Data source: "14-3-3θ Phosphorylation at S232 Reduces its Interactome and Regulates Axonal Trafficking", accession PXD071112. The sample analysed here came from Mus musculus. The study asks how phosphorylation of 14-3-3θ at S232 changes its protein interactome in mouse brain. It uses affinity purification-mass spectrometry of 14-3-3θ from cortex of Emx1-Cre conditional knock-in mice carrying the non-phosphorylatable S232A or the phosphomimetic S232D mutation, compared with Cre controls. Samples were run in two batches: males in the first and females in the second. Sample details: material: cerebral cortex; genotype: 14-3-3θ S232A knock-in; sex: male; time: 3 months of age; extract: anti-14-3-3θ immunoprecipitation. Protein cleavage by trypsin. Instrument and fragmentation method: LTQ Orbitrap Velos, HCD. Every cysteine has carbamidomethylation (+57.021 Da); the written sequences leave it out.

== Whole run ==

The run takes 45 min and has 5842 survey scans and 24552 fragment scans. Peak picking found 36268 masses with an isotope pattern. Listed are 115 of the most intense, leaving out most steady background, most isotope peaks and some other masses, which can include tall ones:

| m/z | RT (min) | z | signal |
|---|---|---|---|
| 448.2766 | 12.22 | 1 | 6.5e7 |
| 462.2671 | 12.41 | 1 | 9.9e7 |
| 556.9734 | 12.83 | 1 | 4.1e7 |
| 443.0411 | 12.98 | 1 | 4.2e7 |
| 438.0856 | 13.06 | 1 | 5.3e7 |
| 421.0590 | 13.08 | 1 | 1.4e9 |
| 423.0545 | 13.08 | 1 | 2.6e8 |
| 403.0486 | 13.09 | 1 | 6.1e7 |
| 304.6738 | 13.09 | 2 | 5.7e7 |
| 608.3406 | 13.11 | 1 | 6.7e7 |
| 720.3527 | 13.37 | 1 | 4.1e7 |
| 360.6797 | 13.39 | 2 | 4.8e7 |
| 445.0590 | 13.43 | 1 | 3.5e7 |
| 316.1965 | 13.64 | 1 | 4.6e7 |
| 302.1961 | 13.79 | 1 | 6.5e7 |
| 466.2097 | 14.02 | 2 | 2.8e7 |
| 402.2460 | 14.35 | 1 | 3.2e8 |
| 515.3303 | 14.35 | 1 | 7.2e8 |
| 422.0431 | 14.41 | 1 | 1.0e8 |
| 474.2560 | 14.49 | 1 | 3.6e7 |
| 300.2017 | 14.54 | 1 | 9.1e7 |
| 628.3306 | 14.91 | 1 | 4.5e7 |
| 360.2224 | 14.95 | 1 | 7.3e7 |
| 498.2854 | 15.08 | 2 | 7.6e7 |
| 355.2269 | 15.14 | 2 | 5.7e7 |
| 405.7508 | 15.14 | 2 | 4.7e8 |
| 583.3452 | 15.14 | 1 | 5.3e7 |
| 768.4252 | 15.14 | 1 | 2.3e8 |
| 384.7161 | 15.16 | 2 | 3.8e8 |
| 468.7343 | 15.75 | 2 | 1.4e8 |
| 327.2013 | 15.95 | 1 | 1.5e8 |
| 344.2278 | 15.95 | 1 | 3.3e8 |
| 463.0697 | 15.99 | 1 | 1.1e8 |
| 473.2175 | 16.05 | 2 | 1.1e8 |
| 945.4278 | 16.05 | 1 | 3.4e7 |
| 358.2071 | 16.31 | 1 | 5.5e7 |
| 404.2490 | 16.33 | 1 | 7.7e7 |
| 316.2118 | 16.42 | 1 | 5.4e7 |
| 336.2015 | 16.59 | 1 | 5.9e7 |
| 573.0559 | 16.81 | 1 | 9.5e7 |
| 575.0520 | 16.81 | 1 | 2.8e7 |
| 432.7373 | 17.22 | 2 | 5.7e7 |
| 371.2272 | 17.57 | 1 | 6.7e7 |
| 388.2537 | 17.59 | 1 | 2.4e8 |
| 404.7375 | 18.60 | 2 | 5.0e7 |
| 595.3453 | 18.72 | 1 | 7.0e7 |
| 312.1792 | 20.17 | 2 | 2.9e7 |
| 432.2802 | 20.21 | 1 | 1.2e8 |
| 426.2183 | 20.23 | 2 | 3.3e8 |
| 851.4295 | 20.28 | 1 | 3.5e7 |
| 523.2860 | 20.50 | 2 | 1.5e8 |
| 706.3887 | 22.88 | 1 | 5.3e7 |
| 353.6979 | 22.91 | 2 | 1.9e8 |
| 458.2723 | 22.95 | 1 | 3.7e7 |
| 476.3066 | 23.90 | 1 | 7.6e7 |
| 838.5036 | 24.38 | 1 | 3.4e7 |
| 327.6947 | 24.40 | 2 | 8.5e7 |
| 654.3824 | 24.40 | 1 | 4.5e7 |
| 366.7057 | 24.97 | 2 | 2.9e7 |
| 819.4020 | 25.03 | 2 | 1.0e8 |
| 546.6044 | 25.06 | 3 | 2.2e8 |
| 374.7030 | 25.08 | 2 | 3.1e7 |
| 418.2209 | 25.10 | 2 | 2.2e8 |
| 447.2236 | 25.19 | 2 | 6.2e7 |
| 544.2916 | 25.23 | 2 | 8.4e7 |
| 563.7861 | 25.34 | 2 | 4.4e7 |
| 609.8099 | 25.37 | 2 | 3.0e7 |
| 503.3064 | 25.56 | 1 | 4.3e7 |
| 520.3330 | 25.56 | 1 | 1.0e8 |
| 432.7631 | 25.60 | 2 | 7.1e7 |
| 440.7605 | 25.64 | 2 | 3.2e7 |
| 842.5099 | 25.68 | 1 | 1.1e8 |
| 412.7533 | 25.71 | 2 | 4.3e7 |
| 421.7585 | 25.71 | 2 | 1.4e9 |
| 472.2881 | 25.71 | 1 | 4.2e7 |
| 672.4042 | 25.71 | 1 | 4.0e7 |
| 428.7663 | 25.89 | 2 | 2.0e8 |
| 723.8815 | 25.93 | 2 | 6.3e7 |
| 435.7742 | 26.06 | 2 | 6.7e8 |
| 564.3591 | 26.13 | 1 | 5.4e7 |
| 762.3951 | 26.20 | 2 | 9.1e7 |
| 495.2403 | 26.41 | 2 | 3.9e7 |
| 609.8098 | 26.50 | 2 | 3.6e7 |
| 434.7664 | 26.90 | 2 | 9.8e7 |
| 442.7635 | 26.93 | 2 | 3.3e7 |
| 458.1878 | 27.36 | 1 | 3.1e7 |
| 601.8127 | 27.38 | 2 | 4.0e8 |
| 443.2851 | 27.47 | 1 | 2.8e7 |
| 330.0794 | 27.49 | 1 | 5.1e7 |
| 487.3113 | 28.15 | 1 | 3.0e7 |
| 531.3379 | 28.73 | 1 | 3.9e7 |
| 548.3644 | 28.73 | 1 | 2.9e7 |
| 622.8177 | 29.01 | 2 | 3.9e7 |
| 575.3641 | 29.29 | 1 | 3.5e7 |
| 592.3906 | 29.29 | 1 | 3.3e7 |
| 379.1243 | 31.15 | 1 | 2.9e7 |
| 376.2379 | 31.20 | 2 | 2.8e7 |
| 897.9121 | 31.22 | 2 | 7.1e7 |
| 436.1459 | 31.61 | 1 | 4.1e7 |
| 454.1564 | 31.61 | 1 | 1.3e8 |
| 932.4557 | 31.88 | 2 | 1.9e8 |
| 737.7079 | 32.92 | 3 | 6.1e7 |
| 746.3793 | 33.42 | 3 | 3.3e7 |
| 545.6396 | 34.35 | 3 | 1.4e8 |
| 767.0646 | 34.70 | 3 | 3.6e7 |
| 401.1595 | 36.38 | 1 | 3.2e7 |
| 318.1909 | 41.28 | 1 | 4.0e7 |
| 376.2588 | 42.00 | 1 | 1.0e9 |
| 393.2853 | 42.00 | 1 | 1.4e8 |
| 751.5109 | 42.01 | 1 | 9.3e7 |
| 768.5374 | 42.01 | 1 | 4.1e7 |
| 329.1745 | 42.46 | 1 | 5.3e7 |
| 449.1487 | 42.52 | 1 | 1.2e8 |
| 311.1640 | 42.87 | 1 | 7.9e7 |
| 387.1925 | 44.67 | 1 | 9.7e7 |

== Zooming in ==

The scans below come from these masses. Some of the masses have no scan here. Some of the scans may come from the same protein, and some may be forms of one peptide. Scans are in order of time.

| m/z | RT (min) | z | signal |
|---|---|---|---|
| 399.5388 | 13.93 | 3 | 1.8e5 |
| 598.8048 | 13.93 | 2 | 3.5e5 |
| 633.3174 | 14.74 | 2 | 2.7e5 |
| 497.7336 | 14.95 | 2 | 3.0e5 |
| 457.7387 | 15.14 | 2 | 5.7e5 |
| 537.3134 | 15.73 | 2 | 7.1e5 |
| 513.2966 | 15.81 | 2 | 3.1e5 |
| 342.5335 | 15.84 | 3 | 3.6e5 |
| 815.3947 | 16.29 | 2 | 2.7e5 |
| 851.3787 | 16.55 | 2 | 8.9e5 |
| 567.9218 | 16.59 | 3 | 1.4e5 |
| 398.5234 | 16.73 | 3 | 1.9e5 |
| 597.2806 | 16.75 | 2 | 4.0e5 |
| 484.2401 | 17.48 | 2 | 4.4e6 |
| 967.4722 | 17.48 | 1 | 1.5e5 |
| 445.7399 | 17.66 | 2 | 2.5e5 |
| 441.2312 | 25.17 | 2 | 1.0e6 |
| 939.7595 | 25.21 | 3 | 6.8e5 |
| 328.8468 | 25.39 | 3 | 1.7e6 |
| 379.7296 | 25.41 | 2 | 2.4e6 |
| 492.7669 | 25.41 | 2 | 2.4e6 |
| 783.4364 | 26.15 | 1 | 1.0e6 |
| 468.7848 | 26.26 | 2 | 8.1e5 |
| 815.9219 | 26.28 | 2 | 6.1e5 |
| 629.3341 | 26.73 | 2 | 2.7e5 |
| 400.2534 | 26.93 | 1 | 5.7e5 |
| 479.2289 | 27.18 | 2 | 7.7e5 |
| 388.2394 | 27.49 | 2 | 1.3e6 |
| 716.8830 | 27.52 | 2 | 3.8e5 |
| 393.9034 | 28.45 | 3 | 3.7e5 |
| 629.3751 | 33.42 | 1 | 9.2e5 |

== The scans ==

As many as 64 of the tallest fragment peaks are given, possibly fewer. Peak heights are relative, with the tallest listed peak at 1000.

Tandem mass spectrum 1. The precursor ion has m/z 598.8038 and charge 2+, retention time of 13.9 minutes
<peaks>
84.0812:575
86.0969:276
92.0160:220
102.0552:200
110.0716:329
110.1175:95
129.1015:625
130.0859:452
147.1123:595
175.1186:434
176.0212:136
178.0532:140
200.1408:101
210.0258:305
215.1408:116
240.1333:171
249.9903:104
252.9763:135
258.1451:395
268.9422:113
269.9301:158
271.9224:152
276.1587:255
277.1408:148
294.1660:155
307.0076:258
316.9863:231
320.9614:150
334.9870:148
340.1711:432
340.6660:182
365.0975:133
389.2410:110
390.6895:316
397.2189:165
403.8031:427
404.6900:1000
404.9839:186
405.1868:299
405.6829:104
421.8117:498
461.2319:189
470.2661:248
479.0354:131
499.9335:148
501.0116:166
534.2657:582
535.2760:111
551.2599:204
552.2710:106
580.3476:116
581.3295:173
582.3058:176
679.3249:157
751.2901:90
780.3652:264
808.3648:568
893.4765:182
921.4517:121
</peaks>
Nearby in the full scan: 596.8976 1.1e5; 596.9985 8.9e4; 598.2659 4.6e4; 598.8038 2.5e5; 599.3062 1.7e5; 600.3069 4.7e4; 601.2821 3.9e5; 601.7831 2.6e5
Match: HRQEQELEK
Certainty: 0.99
Protein: Histone deacetylase 4 (Hdac4, Q6NZM9)
Peak assignments: 147.1123 -> y1+, 276.1587 -> y2+, 389.2410 -> y3+, 294.1660 -> b2+, 551.2599 -> b4+, 679.3249 -> b5+, 340.1711 -> b5++, 808.3648 -> b6+, 404.6900 -> b6++, 921.4517 -> b7+, 461.2319 -> b7++, 129.1015 -> y1-H2O+, 130.0859 -> y1-NH3+, 258.1451 -> y2-H2O+, 277.1408 -> b2-NH3+, 84.0812 -> K-NH3 immonium, 86.0969 -> L/I immonium, 102.0552 -> E immonium, 110.0716 -> H immonium

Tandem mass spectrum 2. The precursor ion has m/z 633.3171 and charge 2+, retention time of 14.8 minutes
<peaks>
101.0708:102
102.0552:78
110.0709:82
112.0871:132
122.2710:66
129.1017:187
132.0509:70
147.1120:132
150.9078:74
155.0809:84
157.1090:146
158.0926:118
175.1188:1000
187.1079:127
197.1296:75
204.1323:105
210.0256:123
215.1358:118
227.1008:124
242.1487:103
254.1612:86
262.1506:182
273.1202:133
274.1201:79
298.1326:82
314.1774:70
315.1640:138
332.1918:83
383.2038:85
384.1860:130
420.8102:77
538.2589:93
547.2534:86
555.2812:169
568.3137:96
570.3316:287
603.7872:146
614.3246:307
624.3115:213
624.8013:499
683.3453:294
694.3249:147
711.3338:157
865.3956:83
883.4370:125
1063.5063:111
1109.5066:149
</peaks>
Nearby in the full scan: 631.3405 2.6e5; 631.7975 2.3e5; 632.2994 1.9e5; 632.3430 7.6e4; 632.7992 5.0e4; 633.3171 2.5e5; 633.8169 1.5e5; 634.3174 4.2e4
Match: RPEAEGAPGPER
Certainty: 0.99
Protein: OTU domain-containing protein 7A (Otud7a, Q8R554)
Peak assignments: 175.1188 -> y1+, 555.2812 -> y5+, 683.3453 -> y7+, 883.4370 -> y9+, 1109.5066 -> y11+, 254.1612 -> b2+, 383.2038 -> b3+, 711.3338 -> b7+, 157.1090 -> y1-H2O+, 158.0926 -> y1-NH3+, 384.1860 -> y3-NH3+, 538.2589 -> y5-NH3+, 694.3249 -> b7-NH3+, 624.3115 -> precursor-H2O++, 624.8013 -> precursor-NH3++, 155.0809 -> int PG, 227.1008 -> int PE, 102.0552 -> E immonium, 112.0871 -> R-NH3 immonium

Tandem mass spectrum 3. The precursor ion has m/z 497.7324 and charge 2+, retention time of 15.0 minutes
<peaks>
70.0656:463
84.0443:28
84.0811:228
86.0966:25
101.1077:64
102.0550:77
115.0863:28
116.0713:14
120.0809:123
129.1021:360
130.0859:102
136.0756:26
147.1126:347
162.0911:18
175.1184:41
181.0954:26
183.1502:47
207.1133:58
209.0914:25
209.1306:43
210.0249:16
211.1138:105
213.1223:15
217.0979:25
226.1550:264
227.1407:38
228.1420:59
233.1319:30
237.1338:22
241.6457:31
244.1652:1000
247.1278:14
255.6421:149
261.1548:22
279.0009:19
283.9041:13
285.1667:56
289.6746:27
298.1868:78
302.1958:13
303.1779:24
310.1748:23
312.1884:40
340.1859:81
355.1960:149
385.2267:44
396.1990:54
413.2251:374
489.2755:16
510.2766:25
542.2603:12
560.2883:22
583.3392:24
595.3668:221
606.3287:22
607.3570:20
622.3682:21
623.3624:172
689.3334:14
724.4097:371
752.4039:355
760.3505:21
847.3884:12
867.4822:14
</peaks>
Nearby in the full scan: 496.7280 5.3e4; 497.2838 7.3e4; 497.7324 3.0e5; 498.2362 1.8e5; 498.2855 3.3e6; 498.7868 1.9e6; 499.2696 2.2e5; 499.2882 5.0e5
Match: FSAEQEQR
Certainty: 0.90
Protein: OTU domain-containing protein 7A (Otud7a, Q8R554)
Peak assignments: 175.1184 -> y1+, 303.1779 -> y2+, 560.2883 -> y4+, 689.3334 -> y5+, 760.3505 -> y6+, 847.3884 -> y7+, 542.2603 -> y4-H2O+, 217.0979 -> b2-H2O+, 207.1133 -> a2+, 84.0443 -> E-H2O immonium, 102.0550 -> E immonium, 120.0809 -> F immonium
Likely interfering peptide: ARGQPLEPK, 2+, precursor 498.29. Ions: 147.1126 -> y1+, 244.1652 -> y2+, 285.1667 -> b3+, 413.2251 -> b4+, 510.2766 -> b5+, 623.3624 -> b6+, 752.4039 -> b7+

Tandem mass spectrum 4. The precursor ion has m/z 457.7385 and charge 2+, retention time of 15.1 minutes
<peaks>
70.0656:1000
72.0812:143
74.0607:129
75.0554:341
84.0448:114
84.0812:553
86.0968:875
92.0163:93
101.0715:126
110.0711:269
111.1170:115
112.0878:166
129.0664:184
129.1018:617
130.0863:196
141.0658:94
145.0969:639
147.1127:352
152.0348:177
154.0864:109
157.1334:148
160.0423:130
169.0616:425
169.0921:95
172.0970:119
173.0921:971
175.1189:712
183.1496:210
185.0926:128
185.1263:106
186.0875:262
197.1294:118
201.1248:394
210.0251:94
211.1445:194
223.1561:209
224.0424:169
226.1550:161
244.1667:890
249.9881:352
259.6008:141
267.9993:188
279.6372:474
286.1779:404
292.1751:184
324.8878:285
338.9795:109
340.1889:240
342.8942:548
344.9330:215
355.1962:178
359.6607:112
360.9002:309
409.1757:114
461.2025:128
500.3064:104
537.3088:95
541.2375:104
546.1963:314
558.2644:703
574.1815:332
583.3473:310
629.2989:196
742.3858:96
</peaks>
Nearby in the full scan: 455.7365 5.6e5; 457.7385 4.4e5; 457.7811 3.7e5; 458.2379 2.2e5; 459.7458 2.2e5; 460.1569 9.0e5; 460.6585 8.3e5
Match: TALAPGNDR
Certainty: 0.99
Protein: MAP/microtubule affinity-regulating kinase 4 (Mark4, Q8CIP4)
Peak assignments: 175.1189 -> y1+, 558.2644 -> y5+, 279.6372 -> y5++, 629.2989 -> y6+, 742.3858 -> y7+, 173.0921 -> b2+, 286.1779 -> b3+, 541.2375 -> y5-NH3+, 74.0607 -> a1+, 145.0969 -> a2+, 70.0656 -> P immonium, 86.0968 -> L/I immonium, 112.0878 -> R-NH3 immonium

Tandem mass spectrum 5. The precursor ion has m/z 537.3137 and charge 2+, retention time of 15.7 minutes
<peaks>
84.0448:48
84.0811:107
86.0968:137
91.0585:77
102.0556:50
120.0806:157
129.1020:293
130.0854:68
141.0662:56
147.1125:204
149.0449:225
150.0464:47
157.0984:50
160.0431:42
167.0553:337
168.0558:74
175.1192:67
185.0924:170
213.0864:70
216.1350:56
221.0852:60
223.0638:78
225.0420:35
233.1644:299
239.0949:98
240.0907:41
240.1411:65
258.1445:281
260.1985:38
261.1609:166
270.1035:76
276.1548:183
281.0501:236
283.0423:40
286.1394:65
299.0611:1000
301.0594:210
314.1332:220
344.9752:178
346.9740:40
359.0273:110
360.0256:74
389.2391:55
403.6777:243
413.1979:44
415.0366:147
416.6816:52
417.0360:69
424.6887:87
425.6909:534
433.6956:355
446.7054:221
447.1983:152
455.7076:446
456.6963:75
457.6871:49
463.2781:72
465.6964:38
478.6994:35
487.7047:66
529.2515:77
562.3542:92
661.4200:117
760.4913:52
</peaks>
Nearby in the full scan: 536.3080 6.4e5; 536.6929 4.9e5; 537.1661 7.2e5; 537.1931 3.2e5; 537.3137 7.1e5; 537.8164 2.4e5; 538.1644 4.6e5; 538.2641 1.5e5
Match: [Delta:H(2)C(2)]-TGEVVVTSKK
Certainty: 0.35
Protein: SRC kinase signaling inhibitor 1 (Srcin1, Q9QWI6), if the peptide is right
Peak assignments: 147.1125 -> y1+, 562.3542 -> y5+, 661.4200 -> y6+, 760.4913 -> y7+, 185.0924 -> b2+, 314.1332 -> b3+, 413.1979 -> b4+, 129.1020 -> y1-H2O+, 130.0854 -> y1-NH3+, 157.0984 -> a2+, 286.1394 -> a3+, 84.0448 -> E-H2O immonium, 84.0811 -> K-NH3 immonium, 102.0556 -> E immonium

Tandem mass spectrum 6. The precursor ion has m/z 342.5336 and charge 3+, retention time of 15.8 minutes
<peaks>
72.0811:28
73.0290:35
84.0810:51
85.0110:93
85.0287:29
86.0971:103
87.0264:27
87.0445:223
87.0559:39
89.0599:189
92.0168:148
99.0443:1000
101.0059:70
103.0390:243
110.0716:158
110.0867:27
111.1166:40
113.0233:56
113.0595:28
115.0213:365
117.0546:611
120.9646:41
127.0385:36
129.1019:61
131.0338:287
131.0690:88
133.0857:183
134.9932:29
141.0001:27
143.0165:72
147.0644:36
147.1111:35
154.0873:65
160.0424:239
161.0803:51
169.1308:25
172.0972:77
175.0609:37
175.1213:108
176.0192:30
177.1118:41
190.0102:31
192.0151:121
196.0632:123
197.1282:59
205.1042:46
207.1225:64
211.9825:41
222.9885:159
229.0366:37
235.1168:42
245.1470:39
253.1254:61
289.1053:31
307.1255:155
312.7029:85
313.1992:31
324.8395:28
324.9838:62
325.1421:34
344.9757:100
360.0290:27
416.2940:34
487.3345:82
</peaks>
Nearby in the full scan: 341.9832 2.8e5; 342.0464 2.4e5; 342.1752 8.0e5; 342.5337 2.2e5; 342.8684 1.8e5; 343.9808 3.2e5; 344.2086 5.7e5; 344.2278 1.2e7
Match: NSSLHALKR
Certainty: 0.90
Protein: Sorbin and SH3 domain-containing protein 2 (Sorbs2, Q3UTJ2)
Peak assignments: 175.1213 -> y1+, 416.2940 -> y3+, 487.3345 -> y4+, 312.7029 -> y5++, 87.0559 -> a1+, 84.0810 -> K-NH3 immonium, 86.0971 -> L/I immonium, 110.0716 -> H immonium

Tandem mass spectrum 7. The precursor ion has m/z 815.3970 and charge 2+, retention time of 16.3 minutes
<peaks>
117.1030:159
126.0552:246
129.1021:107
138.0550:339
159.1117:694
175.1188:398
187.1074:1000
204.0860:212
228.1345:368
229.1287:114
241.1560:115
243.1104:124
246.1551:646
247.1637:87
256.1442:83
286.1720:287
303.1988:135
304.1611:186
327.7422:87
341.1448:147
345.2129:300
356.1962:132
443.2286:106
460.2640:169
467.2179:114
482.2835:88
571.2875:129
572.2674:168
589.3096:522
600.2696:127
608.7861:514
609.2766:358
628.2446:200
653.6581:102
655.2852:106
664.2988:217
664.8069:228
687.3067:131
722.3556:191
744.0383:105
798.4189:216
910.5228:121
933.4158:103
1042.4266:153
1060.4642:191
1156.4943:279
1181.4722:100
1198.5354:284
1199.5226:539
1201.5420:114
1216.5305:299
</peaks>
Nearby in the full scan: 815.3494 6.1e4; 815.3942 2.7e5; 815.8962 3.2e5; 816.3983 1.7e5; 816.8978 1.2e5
Match: SVVQPGEGTADERER
Certainty: 0.99
Protein: Regulating synaptic membrane exocytosis protein 1 (Rims1, Q99NE5)
Peak assignments: 175.1188 -> y1+, 304.1611 -> y2+, 460.2640 -> y3+, 589.3096 -> y4+, 467.2179 -> y8++, 608.7861 -> y11++, 722.3556 -> y13++, 187.1074 -> b2+, 286.1720 -> b3+, 443.2286 -> y3-NH3+, 571.2875 -> y4-H2O+, 572.2674 -> y4-NH3+, 687.3067 -> y5-NH3+, 1198.5354 -> y11-H2O+, 1199.5226 -> y11-NH3+, 600.2696 -> y11-NH3++, 664.2988 -> y12-NH3++, 159.1117 -> a2+, 228.1345 -> int VQ, 341.1448 -> int PGEG

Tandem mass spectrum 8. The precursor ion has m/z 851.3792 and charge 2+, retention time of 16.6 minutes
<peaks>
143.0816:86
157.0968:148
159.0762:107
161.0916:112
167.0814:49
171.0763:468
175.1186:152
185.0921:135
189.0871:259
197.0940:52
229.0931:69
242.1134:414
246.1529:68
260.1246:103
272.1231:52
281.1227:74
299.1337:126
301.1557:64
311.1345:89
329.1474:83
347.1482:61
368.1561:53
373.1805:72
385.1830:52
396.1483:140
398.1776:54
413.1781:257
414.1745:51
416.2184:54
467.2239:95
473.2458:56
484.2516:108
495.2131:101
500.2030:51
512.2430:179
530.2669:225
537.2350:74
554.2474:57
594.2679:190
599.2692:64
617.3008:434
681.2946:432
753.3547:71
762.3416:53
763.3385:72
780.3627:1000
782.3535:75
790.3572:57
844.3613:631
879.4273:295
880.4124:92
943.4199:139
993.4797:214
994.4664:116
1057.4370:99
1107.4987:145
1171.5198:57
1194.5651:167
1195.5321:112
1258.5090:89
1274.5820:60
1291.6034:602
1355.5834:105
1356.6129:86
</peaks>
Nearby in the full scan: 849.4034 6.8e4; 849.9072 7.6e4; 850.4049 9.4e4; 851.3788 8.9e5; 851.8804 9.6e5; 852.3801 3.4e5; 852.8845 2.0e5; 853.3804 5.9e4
Match: STASPSNNVYSGGSM[Oxidation]AR
Certainty: 0.99
Protein: Serine/threonine-protein kinase MARK1 (Mark1, Q8VHJ5)
Peak assignments: 175.1186 -> y1+, 246.1529 -> y2+, 537.2350 -> y5+, 594.2679 -> y6+, 681.2946 -> y7+, 844.3613 -> y8+, 943.4199 -> y9+, 1171.5198 -> y11+, 1355.5834 -> y13+, 189.0871 -> b2+, 260.1246 -> b3+, 473.2458 -> y5-CH4SO+, 530.2669 -> y6-CH4SO+, 617.3008 -> y7-CH4SO+, 780.3627 -> y8-CH4SO+, 414.1745 -> y8-NH3++, 879.4273 -> y9-CH4SO+, 1291.6034 -> y13-CH4SO+, 171.0763 -> b2-H2O+, 242.1134 -> b3-H2O+, 329.1474 -> b4-H2O+, 161.0916 -> a2+, 272.1231 -> int SPS, 281.1227 -> int PSN-H2O, 299.1337 -> int PSN, 413.1781 -> int PSNN, 512.2430 -> int PSNNV

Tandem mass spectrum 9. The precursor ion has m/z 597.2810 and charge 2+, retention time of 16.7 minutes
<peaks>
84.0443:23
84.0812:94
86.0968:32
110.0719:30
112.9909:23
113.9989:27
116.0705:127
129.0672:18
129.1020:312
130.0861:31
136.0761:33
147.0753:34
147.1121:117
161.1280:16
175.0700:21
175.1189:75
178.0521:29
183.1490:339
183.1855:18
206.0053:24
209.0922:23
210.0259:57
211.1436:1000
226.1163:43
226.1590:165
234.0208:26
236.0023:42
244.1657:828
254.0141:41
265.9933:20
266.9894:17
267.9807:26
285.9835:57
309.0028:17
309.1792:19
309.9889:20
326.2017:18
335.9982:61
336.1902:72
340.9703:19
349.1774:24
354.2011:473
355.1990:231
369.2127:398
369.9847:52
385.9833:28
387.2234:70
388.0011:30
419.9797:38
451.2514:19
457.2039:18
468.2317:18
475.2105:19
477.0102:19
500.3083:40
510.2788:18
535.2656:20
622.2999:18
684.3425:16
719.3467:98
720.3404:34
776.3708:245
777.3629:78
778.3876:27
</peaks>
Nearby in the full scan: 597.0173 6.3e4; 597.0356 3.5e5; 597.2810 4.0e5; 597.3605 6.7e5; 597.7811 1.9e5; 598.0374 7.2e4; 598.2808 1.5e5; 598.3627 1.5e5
Match: SSDKGPSWSSR
Certainty: 0.90
Protein: MAP/microtubule affinity-regulating kinase 4 (Mark4, Q8CIP4)
Peak assignments: 175.1189 -> y1+, 349.1774 -> y3+, 535.2656 -> y4+, 622.2999 -> y5+, 719.3467 -> y6+, 776.3708 -> y7+, 175.0700 -> b2+, 475.2105 -> b5+, 457.2039 -> b5-H2O+, 147.0753 -> a2+, 84.0812 -> K-NH3 immonium

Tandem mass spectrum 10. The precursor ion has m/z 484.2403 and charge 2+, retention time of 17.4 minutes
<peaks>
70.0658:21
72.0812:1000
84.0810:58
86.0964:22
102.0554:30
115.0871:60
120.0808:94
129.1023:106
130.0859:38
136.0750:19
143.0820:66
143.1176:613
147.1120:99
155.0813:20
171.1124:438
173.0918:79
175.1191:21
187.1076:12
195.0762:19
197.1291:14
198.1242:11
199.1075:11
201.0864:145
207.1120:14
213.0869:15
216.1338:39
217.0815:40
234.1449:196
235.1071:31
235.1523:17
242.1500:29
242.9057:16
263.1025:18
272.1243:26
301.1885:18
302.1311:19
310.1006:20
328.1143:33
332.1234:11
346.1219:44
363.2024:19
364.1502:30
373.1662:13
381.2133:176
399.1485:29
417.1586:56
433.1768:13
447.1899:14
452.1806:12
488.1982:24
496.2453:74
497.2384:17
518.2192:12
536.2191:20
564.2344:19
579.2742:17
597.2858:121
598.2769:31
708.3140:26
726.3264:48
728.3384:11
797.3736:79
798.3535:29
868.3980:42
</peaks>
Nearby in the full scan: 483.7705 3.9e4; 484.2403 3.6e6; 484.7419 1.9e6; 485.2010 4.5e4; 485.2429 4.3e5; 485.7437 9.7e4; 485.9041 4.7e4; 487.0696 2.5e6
Match: VAAETDFSK
Certainty: 0.99
Protein: SRC kinase signaling inhibitor 1 (Srcin1, Q9QWI6)
Peak assignments: 147.1120 -> y1+, 234.1449 -> y2+, 381.2133 -> y3+, 496.2453 -> y4+, 597.2858 -> y5+, 726.3264 -> y6+, 797.3736 -> y7+, 868.3980 -> y8+, 171.1124 -> b2+, 242.1500 -> b3+, 129.1023 -> y1-H2O+, 130.0859 -> y1-NH3+, 216.1338 -> y2-H2O+, 363.2024 -> y3-H2O+, 579.2742 -> y5-H2O+, 708.3140 -> y6-H2O+, 143.1176 -> a2+, 115.0871 -> int AA-CO, 143.0820 -> int AA, 173.0918 -> int AE-CO, 201.0864 -> int AE, 207.1120 -> int FS-CO, 217.0815 -> int TD, 235.1071 -> int FS, 263.1025 -> int DF, 272.1243 -> int AAE, 328.1143 -> int ETD-H2O, 346.1219 -> int ETD, 364.1502 -> int TDF, 417.1586 -> int AETD, 72.0812 -> V immonium, 84.0810 -> K-NH3 immonium, 102.0554 -> E immonium, 120.0808 -> F immonium

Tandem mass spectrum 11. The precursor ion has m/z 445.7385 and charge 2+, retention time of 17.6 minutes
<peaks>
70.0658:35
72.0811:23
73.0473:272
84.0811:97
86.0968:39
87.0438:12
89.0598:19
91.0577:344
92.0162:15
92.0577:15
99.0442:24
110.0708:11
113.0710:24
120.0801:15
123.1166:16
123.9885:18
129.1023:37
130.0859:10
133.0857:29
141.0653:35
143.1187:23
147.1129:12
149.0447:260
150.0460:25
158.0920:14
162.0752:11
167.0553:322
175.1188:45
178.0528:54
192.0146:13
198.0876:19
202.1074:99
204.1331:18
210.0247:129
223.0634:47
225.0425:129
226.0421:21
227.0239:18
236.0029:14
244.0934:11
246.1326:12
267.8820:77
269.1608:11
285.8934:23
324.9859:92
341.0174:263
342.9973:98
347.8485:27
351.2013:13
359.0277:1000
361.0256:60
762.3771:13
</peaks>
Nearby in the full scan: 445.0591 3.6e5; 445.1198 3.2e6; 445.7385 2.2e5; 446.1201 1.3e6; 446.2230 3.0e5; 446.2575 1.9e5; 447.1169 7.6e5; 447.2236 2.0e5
Match: KPEDFVR
Certainty: 0.85
Protein: Neurobeachin (Nbea, Q9EPN1)
Peak assignments: 175.1188 -> y1+, 762.3771 -> y6+, 158.0920 -> y1-NH3+, 70.0658 -> P immonium, 72.0811 -> V immonium, 84.0811 -> K-NH3 immonium, 120.0801 -> F immonium

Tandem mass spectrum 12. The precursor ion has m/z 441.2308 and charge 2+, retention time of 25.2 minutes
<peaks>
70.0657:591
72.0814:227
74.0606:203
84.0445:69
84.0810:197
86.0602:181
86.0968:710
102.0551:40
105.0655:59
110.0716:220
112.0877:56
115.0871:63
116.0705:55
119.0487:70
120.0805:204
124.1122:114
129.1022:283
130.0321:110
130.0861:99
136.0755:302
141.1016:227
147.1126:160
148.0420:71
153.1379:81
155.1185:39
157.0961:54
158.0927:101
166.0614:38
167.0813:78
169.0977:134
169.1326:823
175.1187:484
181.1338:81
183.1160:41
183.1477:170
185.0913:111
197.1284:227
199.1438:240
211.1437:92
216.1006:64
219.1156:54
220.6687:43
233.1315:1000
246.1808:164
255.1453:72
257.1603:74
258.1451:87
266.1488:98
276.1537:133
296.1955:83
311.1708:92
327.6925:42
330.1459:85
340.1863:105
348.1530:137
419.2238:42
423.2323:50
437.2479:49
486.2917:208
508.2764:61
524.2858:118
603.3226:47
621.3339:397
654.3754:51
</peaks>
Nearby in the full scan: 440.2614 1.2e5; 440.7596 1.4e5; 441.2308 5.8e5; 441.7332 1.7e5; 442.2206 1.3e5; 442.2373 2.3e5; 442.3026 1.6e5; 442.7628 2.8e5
Match: M[Oxidation]LPSYVR
Certainty: 0.98
Protein: Hexokinase-1 (Hk1, P17710)
Peak assignments: 175.1187 -> y1+, 437.2479 -> y3+, 524.2858 -> y4+, 621.3339 -> y5+, 311.1708 -> y5++, 158.0927 -> y1-NH3+, 257.1603 -> y2-NH3+, 603.3226 -> y5-H2O+, 197.1284 -> b2-CH4SO+, 233.1315 -> a2+, 157.0961 -> int PS-CO, 167.0813 -> int PS-H2O, 183.1477 -> int LP-CO, 185.0913 -> int PS, 211.1437 -> int LP, 330.1459 -> int PSY-H2O, 348.1530 -> int PSY, 70.0657 -> P immonium, 72.0814 -> V immonium, 86.0968 -> L/I immonium, 112.0877 -> R-NH3 immonium, 136.0755 -> Y immonium

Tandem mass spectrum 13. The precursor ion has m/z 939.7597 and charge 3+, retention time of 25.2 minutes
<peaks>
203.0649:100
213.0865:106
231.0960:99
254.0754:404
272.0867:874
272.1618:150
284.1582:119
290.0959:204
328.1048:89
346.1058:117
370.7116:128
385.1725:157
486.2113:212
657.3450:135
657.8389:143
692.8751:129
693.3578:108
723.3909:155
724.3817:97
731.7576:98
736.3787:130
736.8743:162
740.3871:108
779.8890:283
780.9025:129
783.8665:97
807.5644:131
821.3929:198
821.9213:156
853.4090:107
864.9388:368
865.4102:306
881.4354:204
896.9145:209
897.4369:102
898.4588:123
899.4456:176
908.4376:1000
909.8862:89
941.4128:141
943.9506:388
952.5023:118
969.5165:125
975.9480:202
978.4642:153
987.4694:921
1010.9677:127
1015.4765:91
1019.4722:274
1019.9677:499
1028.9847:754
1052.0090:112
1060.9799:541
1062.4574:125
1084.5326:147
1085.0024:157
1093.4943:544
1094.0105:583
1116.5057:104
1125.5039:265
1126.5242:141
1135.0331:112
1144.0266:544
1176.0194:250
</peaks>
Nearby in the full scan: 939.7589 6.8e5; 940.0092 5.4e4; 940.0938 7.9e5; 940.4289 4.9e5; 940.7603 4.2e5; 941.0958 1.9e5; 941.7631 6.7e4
Match: DSSLTEM[Oxidation]SASSM[Oxidation]SSAGSTVASAGPSARPR
Certainty: 0.90
Protein: Serine/threonine-protein kinase MARK1 (Mark1, Q8VHJ5)
Peak assignments: 370.7116 -> y7++, 969.5165 -> y10+, 657.3450 -> y14++, 736.3787 -> y16++, 779.8890 -> y17++, 853.4090 -> y18++, 896.9145 -> y19++, 975.9480 -> y21++, 1019.4722 -> y22++, 203.0649 -> b2+, 290.0959 -> b3+, 723.3909 -> y7-NH3+, 952.5023 -> y10-NH3+, 1010.9677 -> y22-NH3++, 272.0867 -> b3-H2O+, 385.1725 -> b4-H2O+, 486.2113 -> b5-H2O+, 736.8743 -> y16++ isotope, 1019.9677 -> y22++ isotope

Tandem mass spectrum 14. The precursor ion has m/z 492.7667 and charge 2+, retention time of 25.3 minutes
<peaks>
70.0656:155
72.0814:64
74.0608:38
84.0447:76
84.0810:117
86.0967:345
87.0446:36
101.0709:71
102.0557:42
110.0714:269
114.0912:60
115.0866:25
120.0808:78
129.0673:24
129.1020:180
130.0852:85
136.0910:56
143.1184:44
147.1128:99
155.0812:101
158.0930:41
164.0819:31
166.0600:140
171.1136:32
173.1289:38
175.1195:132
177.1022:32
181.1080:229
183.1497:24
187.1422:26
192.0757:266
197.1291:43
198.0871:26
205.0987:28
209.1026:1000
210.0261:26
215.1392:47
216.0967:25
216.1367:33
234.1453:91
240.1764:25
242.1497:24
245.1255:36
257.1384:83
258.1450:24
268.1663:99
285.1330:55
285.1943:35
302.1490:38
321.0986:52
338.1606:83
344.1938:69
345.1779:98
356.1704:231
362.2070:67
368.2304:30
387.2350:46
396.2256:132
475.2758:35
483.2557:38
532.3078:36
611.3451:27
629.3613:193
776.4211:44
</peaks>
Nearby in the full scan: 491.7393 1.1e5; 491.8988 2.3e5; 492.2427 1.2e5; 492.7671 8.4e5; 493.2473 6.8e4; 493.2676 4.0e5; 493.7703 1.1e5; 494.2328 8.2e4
Match: AHFPGLQSK
Certainty: 0.99
Protein: SRC kinase signaling inhibitor 1 (Srcin1, Q9QWI6)
Peak assignments: 147.1128 -> y1+, 234.1453 -> y2+, 362.2070 -> y3+, 532.3078 -> y5+, 629.3613 -> y6+, 776.4211 -> y7+, 209.1026 -> b2+, 356.1704 -> b3+, 129.1020 -> y1-H2O+, 130.0852 -> y1-NH3+, 216.1367 -> y2-H2O+, 344.1938 -> y3-H2O+, 345.1779 -> y3-NH3+, 258.1450 -> y5-NH3++, 611.3451 -> y6-H2O+, 338.1606 -> b3-H2O+, 181.1080 -> a2+, 143.1184 -> int GL-CO, 155.0812 -> int PG, 171.1136 -> int GL, 198.0871 -> int QS-H2O, 216.0967 -> int QS, 242.1497 -> int LQ, 257.1384 -> int HF-CO, 268.1663 -> int PGL, 285.1330 -> int HF, 302.1490 -> int FPG, 396.2256 -> int PGLQ, 483.2557 -> int PGLQS, 70.0656 -> P immonium, 84.0447 -> Q-NH3 immonium, 84.0810 -> K-NH3 immonium, 86.0967 -> L/I immonium, 101.0709 -> Q immonium, 110.0714 -> H immonium, 120.0808 -> F immonium

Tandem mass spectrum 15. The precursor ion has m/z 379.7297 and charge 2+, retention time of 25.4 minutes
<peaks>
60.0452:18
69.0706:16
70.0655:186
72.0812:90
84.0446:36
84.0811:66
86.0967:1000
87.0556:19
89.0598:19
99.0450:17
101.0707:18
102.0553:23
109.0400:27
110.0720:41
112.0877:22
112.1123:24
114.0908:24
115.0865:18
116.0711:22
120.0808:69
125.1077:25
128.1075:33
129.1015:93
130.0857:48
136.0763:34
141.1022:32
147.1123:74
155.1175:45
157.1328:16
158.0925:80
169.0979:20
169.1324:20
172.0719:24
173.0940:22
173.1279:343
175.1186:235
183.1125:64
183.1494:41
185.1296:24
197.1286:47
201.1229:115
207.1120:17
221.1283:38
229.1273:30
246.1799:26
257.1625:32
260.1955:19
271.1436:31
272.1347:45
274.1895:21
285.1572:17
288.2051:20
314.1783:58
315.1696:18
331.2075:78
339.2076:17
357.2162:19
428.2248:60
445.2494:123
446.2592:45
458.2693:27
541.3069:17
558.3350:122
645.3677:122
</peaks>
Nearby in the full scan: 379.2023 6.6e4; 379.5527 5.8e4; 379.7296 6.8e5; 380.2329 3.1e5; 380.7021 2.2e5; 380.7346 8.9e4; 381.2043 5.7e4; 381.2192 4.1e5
Match: LSLNGVR
Certainty: 0.99
Protein: Serine/threonine-protein kinase MARK1 (Mark1, Q8VHJ5) (or a close relative)
Peak assignments: 175.1186 -> y1+, 274.1895 -> y2+, 331.2075 -> y3+, 445.2494 -> y4+, 558.3350 -> y5+, 645.3677 -> y6+, 201.1229 -> b2+, 158.0925 -> y1-NH3+, 257.1625 -> y2-NH3+, 314.1783 -> y3-NH3+, 428.2248 -> y4-NH3+, 541.3069 -> y5-NH3+, 183.1125 -> b2-H2O+, 173.1279 -> a2+, 172.0719 -> int NG, 285.1572 -> int LNG, 60.0452 -> S immonium, 72.0812 -> V immonium, 86.0967 -> L/I immonium, 87.0556 -> N immonium, 112.0877 -> R-NH3 immonium

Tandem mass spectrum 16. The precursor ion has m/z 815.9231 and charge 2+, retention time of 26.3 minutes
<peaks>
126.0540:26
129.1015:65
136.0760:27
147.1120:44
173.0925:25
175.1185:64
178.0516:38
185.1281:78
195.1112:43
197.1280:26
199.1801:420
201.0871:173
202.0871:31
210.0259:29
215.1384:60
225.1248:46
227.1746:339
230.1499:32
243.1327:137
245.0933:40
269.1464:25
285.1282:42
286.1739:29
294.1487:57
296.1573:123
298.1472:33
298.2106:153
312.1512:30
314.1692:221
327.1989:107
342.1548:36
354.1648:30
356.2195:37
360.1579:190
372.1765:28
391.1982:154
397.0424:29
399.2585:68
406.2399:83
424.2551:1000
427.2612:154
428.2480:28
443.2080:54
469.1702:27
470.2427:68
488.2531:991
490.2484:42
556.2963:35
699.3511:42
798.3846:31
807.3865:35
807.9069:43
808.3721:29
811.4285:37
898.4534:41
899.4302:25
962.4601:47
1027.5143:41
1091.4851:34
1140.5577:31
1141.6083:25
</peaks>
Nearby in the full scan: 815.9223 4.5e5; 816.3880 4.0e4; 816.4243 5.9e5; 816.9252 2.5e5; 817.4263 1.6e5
Match: IIAELESGGSSVPPM[Oxidation]K
Certainty: 0.99
Protein: SRC kinase signaling inhibitor 1 (Srcin1, Q9QWI6)
Peak assignments: 147.1120 -> y1+, 294.1487 -> y2+, 391.1982 -> y3+, 488.2531 -> y4+, 962.4601 -> y10+, 1091.4851 -> y11+, 227.1746 -> b2+, 298.2106 -> b3+, 427.2612 -> b4+, 129.1015 -> y1-H2O+, 230.1499 -> y2-CH4SO+, 327.1989 -> y3-CH4SO+, 424.2551 -> y4-CH4SO+, 470.2427 -> y4-H2O+, 811.4285 -> y9-CH4SO+, 898.4534 -> y10-CH4SO+, 199.1801 -> a2+, 399.2585 -> a4+, 296.1573 -> int IAE-H2O, 314.1692 -> int IAE, 354.1648 -> int ELE-H2O, 372.1765 -> int ELE

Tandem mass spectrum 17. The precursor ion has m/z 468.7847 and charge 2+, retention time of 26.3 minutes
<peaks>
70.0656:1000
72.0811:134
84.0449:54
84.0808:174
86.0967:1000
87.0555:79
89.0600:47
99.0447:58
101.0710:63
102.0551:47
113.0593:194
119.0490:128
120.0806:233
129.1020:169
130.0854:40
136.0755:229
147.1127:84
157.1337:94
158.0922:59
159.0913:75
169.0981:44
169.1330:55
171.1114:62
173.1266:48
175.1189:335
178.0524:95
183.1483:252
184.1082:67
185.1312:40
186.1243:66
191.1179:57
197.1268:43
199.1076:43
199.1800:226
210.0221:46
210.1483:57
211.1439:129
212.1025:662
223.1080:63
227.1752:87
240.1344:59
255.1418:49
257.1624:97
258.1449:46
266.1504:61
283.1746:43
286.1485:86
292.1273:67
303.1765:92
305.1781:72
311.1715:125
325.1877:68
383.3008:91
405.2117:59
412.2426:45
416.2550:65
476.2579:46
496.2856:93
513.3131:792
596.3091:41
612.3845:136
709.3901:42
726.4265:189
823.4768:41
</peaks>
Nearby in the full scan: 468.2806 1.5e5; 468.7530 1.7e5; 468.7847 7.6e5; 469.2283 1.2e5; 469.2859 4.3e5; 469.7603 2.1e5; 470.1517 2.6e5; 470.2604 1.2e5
Match: LPNVPLQR
Certainty: 0.99
Protein: Regulating synaptic membrane exocytosis protein 1 (Rims1, Q99NE5)
Peak assignments: 175.1189 -> y1+, 303.1765 -> y2+, 513.3131 -> y4+, 257.1624 -> y4++, 612.3845 -> y5+, 726.4265 -> y6+, 823.4768 -> y7+, 412.2426 -> y7++, 211.1439 -> b2+, 325.1877 -> b3+, 158.0922 -> y1-NH3+, 286.1485 -> y2-NH3+, 496.2856 -> y4-NH3+, 709.3901 -> y6-NH3+, 183.1483 -> a2+, 169.1330 -> int VP-CO, 184.1082 -> int PN-CO, 197.1268 -> int VP, 212.1025 -> int PN, 311.1715 -> int PNV, 70.0656 -> P immonium, 72.0811 -> V immonium, 84.0449 -> Q-NH3 immonium, 86.0967 -> L/I immonium, 87.0555 -> N immonium, 101.0710 -> Q immonium

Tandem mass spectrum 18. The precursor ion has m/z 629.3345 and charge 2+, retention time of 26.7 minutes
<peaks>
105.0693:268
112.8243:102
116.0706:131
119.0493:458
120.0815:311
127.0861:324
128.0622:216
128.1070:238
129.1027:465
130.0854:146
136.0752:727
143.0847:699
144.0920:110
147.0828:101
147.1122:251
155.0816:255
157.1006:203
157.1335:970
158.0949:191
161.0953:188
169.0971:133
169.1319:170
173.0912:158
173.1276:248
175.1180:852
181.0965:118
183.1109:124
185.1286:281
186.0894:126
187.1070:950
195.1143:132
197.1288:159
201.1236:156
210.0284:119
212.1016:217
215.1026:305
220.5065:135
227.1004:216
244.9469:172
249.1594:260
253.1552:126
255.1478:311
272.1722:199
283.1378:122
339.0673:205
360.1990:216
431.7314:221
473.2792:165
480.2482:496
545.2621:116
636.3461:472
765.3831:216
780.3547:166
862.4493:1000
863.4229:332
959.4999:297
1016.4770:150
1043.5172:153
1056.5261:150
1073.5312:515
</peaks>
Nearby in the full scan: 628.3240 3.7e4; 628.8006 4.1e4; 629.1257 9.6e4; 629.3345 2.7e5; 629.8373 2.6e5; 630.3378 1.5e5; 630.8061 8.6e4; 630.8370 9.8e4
Match: ALGGPPEYLGQR
Certainty: 0.99
Protein: Probable G-protein coupled receptor 162 (Gpr162, Q3UN16)
Peak assignments: 175.1180 -> y1+, 360.1990 -> y3+, 473.2792 -> y4+, 636.3461 -> y5+, 765.3831 -> y6+, 862.4493 -> y7+, 431.7314 -> y7++, 959.4999 -> y8+, 480.2482 -> y8++, 1073.5312 -> y10+, 185.1286 -> b2+, 158.0949 -> y1-NH3+, 1056.5261 -> y10-NH3+, 157.1335 -> a2+, 212.1016 -> int GGP, 136.0752 -> Y immonium

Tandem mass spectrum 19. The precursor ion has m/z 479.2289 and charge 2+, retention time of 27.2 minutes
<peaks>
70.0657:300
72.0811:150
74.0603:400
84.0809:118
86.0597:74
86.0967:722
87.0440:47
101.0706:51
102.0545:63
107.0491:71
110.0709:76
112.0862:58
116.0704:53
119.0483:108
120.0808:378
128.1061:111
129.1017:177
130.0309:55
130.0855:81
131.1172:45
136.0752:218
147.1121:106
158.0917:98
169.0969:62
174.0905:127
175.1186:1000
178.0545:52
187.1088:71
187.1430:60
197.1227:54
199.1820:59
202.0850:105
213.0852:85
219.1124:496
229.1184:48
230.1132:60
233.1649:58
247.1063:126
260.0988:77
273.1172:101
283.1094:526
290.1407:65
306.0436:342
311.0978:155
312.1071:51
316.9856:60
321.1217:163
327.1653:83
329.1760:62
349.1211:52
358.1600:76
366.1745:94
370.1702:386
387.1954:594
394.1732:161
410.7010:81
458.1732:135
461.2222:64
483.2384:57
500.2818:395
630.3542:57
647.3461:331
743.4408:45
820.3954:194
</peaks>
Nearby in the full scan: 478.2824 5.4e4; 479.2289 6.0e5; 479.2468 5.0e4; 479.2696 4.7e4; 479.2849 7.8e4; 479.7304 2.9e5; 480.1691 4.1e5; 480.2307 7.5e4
Match: M[Oxidation]YFLPDR
Certainty: 0.99
Protein: Regulating synaptic membrane exocytosis protein 1 (Rims1, Q99NE5)
Peak assignments: 175.1186 -> y1+, 290.1407 -> y2+, 387.1954 -> y3+, 500.2818 -> y4+, 647.3461 -> y5+, 458.1732 -> b3+, 158.0917 -> y1-NH3+, 273.1172 -> y2-NH3+, 370.1702 -> y3-NH3+, 247.1063 -> b2-CH4SO+, 394.1732 -> b3-CH4SO+, 283.1094 -> a2+, 213.0852 -> int PD, 70.0657 -> P immonium, 86.0967 -> L/I immonium, 112.0862 -> R-NH3 immonium, 120.0808 -> F immonium, 136.0752 -> Y immonium

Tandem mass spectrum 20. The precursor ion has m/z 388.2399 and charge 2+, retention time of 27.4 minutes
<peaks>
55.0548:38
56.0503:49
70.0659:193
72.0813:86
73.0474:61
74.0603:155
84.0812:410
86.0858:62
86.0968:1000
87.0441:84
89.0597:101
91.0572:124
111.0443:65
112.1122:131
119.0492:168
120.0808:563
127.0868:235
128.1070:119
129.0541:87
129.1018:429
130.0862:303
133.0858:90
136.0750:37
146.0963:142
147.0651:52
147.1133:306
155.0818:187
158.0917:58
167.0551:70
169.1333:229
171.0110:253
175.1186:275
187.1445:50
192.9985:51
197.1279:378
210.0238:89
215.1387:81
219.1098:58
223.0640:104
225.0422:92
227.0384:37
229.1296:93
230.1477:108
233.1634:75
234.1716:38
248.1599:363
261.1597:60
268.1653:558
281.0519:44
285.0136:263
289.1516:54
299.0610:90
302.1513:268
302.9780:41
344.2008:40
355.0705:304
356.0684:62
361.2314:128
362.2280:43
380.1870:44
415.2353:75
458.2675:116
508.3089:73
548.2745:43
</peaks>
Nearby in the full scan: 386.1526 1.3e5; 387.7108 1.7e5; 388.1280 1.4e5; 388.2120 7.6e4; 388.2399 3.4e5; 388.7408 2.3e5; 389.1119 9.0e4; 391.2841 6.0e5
Match: [Delta:H(2)C(2)]-LGAFITK
Certainty: 0.90
Protein: Regulating synaptic membrane exocytosis protein 1 (Rims1, Q99NE5)
Peak assignments: 147.1133 -> y1+, 248.1599 -> y2+, 508.3089 -> y4+, 197.1279 -> b2+, 268.1653 -> b3+, 415.2353 -> b4+, 129.1018 -> y1-H2O+, 130.0862 -> y1-NH3+, 230.1477 -> y2-H2O+, 112.1122 -> a1+, 169.1333 -> a2+, 187.1445 -> int IT-CO, 215.1387 -> int IT, 233.1634 -> int FI-CO, 261.1597 -> int FI, 74.0603 -> T immonium, 84.0812 -> K-NH3 immonium, 86.0968 -> L/I immonium, 120.0808 -> F immonium

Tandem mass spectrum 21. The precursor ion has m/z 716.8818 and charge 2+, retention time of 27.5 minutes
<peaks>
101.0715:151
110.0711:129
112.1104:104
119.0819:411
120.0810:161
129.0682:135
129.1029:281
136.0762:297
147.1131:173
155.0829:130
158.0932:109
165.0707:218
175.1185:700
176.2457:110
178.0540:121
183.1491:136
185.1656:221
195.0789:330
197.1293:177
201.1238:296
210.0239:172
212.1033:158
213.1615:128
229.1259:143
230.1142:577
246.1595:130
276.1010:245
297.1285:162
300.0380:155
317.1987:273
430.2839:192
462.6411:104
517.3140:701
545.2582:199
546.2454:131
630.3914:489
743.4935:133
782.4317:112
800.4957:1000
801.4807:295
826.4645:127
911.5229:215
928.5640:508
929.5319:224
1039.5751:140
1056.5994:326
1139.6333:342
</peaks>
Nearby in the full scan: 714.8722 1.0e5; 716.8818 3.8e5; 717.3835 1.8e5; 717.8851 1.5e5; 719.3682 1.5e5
Match: TQM[Oxidation]QQGLISIAAR
Certainty: 0.99
Protein: Ral GTPase-activating protein subunit alpha-1 (Ralgapa1, Q6GYP7)
Peak assignments: 175.1185 -> y1+, 246.1595 -> y2+, 317.1987 -> y3+, 430.2839 -> y4+, 517.3140 -> y5+, 630.3914 -> y6+, 800.4957 -> y8+, 928.5640 -> y9+, 1056.5994 -> y10+, 230.1142 -> b2+, 158.0932 -> y1-NH3+, 229.1259 -> y2-NH3+, 911.5229 -> y9-NH3+, 1039.5751 -> y10-NH3+, 212.1033 -> b2-H2O+, 201.1238 -> int IS, 276.1010 -> int QM[Oxidation], 101.0715 -> Q immonium

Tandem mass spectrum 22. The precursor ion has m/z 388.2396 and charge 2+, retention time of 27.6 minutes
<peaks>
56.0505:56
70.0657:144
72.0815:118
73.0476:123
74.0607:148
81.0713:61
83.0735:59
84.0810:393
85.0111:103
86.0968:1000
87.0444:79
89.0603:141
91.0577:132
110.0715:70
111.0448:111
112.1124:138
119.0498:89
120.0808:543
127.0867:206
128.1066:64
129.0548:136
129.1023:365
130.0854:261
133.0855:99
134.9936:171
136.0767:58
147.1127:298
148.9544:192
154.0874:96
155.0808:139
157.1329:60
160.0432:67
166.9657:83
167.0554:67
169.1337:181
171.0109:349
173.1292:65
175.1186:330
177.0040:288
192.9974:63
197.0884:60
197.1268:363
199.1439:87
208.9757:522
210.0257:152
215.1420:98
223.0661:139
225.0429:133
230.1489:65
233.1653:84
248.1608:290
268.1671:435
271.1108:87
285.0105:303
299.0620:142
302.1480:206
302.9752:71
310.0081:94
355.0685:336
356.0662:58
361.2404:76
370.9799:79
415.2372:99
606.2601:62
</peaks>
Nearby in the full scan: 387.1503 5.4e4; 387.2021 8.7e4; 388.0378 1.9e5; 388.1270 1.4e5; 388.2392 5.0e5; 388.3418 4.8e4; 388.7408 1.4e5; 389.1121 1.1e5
The same precursor as scan 20 and at about the same time. The peaks in common include scan 20's b2+, b3+, b4+, y1+ and y2+.
Match: [Delta:H(2)C(2)]-LGAFITK
Certainty: 0.90
Protein: Regulating synaptic membrane exocytosis protein 1 (Rims1, Q99NE5)
Peak assignments: 147.1127 -> y1+, 248.1608 -> y2+, 361.2404 -> y3+, 197.1268 -> b2+, 268.1671 -> b3+, 415.2372 -> b4+, 129.1023 -> y1-H2O+, 130.0854 -> y1-NH3+, 230.1489 -> y2-H2O+, 112.1124 -> a1+, 169.1337 -> a2+, 74.0607 -> T immonium, 84.0810 -> K-NH3 immonium, 86.0968 -> L/I immonium, 120.0808 -> F immonium

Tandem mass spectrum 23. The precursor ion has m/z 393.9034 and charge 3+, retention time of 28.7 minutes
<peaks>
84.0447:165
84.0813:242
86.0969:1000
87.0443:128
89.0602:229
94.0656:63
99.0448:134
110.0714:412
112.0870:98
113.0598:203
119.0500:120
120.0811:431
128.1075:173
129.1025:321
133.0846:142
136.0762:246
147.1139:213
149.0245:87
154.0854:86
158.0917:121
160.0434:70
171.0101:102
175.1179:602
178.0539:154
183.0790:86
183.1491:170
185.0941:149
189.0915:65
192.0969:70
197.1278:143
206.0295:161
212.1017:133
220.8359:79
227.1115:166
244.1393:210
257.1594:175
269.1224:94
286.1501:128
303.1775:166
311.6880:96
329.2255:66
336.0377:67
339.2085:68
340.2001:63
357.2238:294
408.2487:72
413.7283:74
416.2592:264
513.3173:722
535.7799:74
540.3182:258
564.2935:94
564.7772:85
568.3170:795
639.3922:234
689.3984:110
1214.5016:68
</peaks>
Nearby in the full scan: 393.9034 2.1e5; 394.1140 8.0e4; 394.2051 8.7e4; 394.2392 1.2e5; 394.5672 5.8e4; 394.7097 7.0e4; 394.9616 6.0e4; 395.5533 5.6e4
Against scan 17, this peptide measures about 243.13 Da heavier. Shared peaks include scan 17's y1+, y2+, y4+ and y4++. Shifted by that mass: scan 17's b3+ to 568.3170 (b5+ here).
Match: SRLPNVPLQR
Certainty: 0.99
Protein: Regulating synaptic membrane exocytosis protein 1 (Rims1, Q99NE5)
Peak assignments: 175.1179 -> y1+, 303.1775 -> y2+, 416.2592 -> y3+, 513.3173 -> y4+, 257.1594 -> y4++, 244.1393 -> b2+, 357.2238 -> b3+, 568.3170 -> b5+, 158.0917 -> y1-NH3+, 286.1501 -> y2-NH3+, 227.1115 -> b2-NH3+, 339.2085 -> b3-H2O+, 340.2001 -> b3-NH3+, 329.2255 -> a3+, 197.1278 -> int VP, 212.1017 -> int PN, 84.0447 -> Q-NH3 immonium, 86.0969 -> L/I immonium, 112.0870 -> R-NH3 immonium

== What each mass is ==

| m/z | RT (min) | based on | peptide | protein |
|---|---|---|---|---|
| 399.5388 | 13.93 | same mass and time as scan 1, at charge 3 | HRQEQELEK | Hdac4 |
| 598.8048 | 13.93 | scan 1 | HRQEQELEK | Hdac4 |
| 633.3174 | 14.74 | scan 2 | RPEAEGAPGPER | Otud7a |
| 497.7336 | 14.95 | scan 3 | FSAEQEQR | Otud7a |
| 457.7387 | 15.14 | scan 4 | TALAPGNDR | Mark4 |
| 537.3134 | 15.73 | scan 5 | [Delta:H(2)C(2)]-TGEVVVTSKK (only a guess) | Srcin1, if the peptide is right |
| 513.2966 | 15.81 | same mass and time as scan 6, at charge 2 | NSSLHALKR | Sorbs2 |
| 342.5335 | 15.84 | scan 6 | NSSLHALKR | Sorbs2 |
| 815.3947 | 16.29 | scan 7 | SVVQPGEGTADERER | Rims1 |
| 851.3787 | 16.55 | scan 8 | STASPSNNVYSGGSM[Oxidation]AR | Mark1 |
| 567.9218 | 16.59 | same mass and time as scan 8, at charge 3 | STASPSNNVYSGGSM[Oxidation]AR | Mark1 |
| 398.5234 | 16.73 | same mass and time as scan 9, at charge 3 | SSDKGPSWSSR | Mark4 |
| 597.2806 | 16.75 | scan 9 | SSDKGPSWSSR | Mark4 |
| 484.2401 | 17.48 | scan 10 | VAAETDFSK | Srcin1 |
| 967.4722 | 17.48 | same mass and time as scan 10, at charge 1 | VAAETDFSK | Srcin1 |
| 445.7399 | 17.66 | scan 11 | KPEDFVR | Nbea |
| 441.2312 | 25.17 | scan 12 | M[Oxidation]LPSYVR | Hk1 |
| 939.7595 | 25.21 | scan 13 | DSSLTEM[Oxidation]SASSM[Oxidation]SSAGSTVASAGPSARPR | Mark1 |
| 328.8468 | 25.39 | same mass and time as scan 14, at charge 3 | AHFPGLQSK | Srcin1 |
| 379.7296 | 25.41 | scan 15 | LSLNGVR | Mark1 (or a close relative) |
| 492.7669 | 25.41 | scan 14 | AHFPGLQSK | Srcin1 |
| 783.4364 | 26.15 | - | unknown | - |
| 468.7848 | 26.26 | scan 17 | LPNVPLQR | Rims1 |
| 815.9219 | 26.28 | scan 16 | IIAELESGGSSVPPM[Oxidation]K | Srcin1 |
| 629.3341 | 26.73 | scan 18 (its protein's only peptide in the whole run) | ALGGPPEYLGQR | Gpr162 (rests on one peptide) |
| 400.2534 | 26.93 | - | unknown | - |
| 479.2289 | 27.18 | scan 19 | M[Oxidation]YFLPDR | Rims1 |
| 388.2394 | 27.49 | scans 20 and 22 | [Delta:H(2)C(2)]-LGAFITK | Rims1 |
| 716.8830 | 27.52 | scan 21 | TQM[Oxidation]QQGLISIAAR | Ralgapa1 |
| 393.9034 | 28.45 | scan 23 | SRLPNVPLQR | Rims1 |
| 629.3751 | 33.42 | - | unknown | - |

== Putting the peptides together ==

- Scans 2 and 3: 2 peptides of OTU domain-containing protein 7A (Otud7a, Q8R554). These scans cover residues 668-675 and 698-709 of its 926 residues.
- Scans 4 and 9: 2 peptides of MAP/microtubule affinity-regulating kinase 4 (Mark4, Q8CIP4). These scans cover residues 5-13 and 26-36 of its 752 residues.
- Scans 7, 17, 19, 20, 22 and 23: 5 peptides of Regulating synaptic membrane exocytosis protein 1 (Rims1, Q99NE5). These scans cover residues 318-332, 466-472, 619-625 and 802-811 of its 1463 residues.
- Scans 8, 13 and 15: 3 peptides of Serine/threonine-protein kinase MARK1 (Mark1, Q8VHJ5). These scans cover residues 485-501, 522-550 and 765-771 of its 795 residues. 1 of the peptides could also come from a close relative.
- Scans 10, 14 and 16: 3 peptides of SRC kinase signaling inhibitor 1 (Srcin1, Q9QWI6). These scans cover residues 845-853, 915-923 and 1152-1167 of its 1250 residues. Scan 5 may belong here too.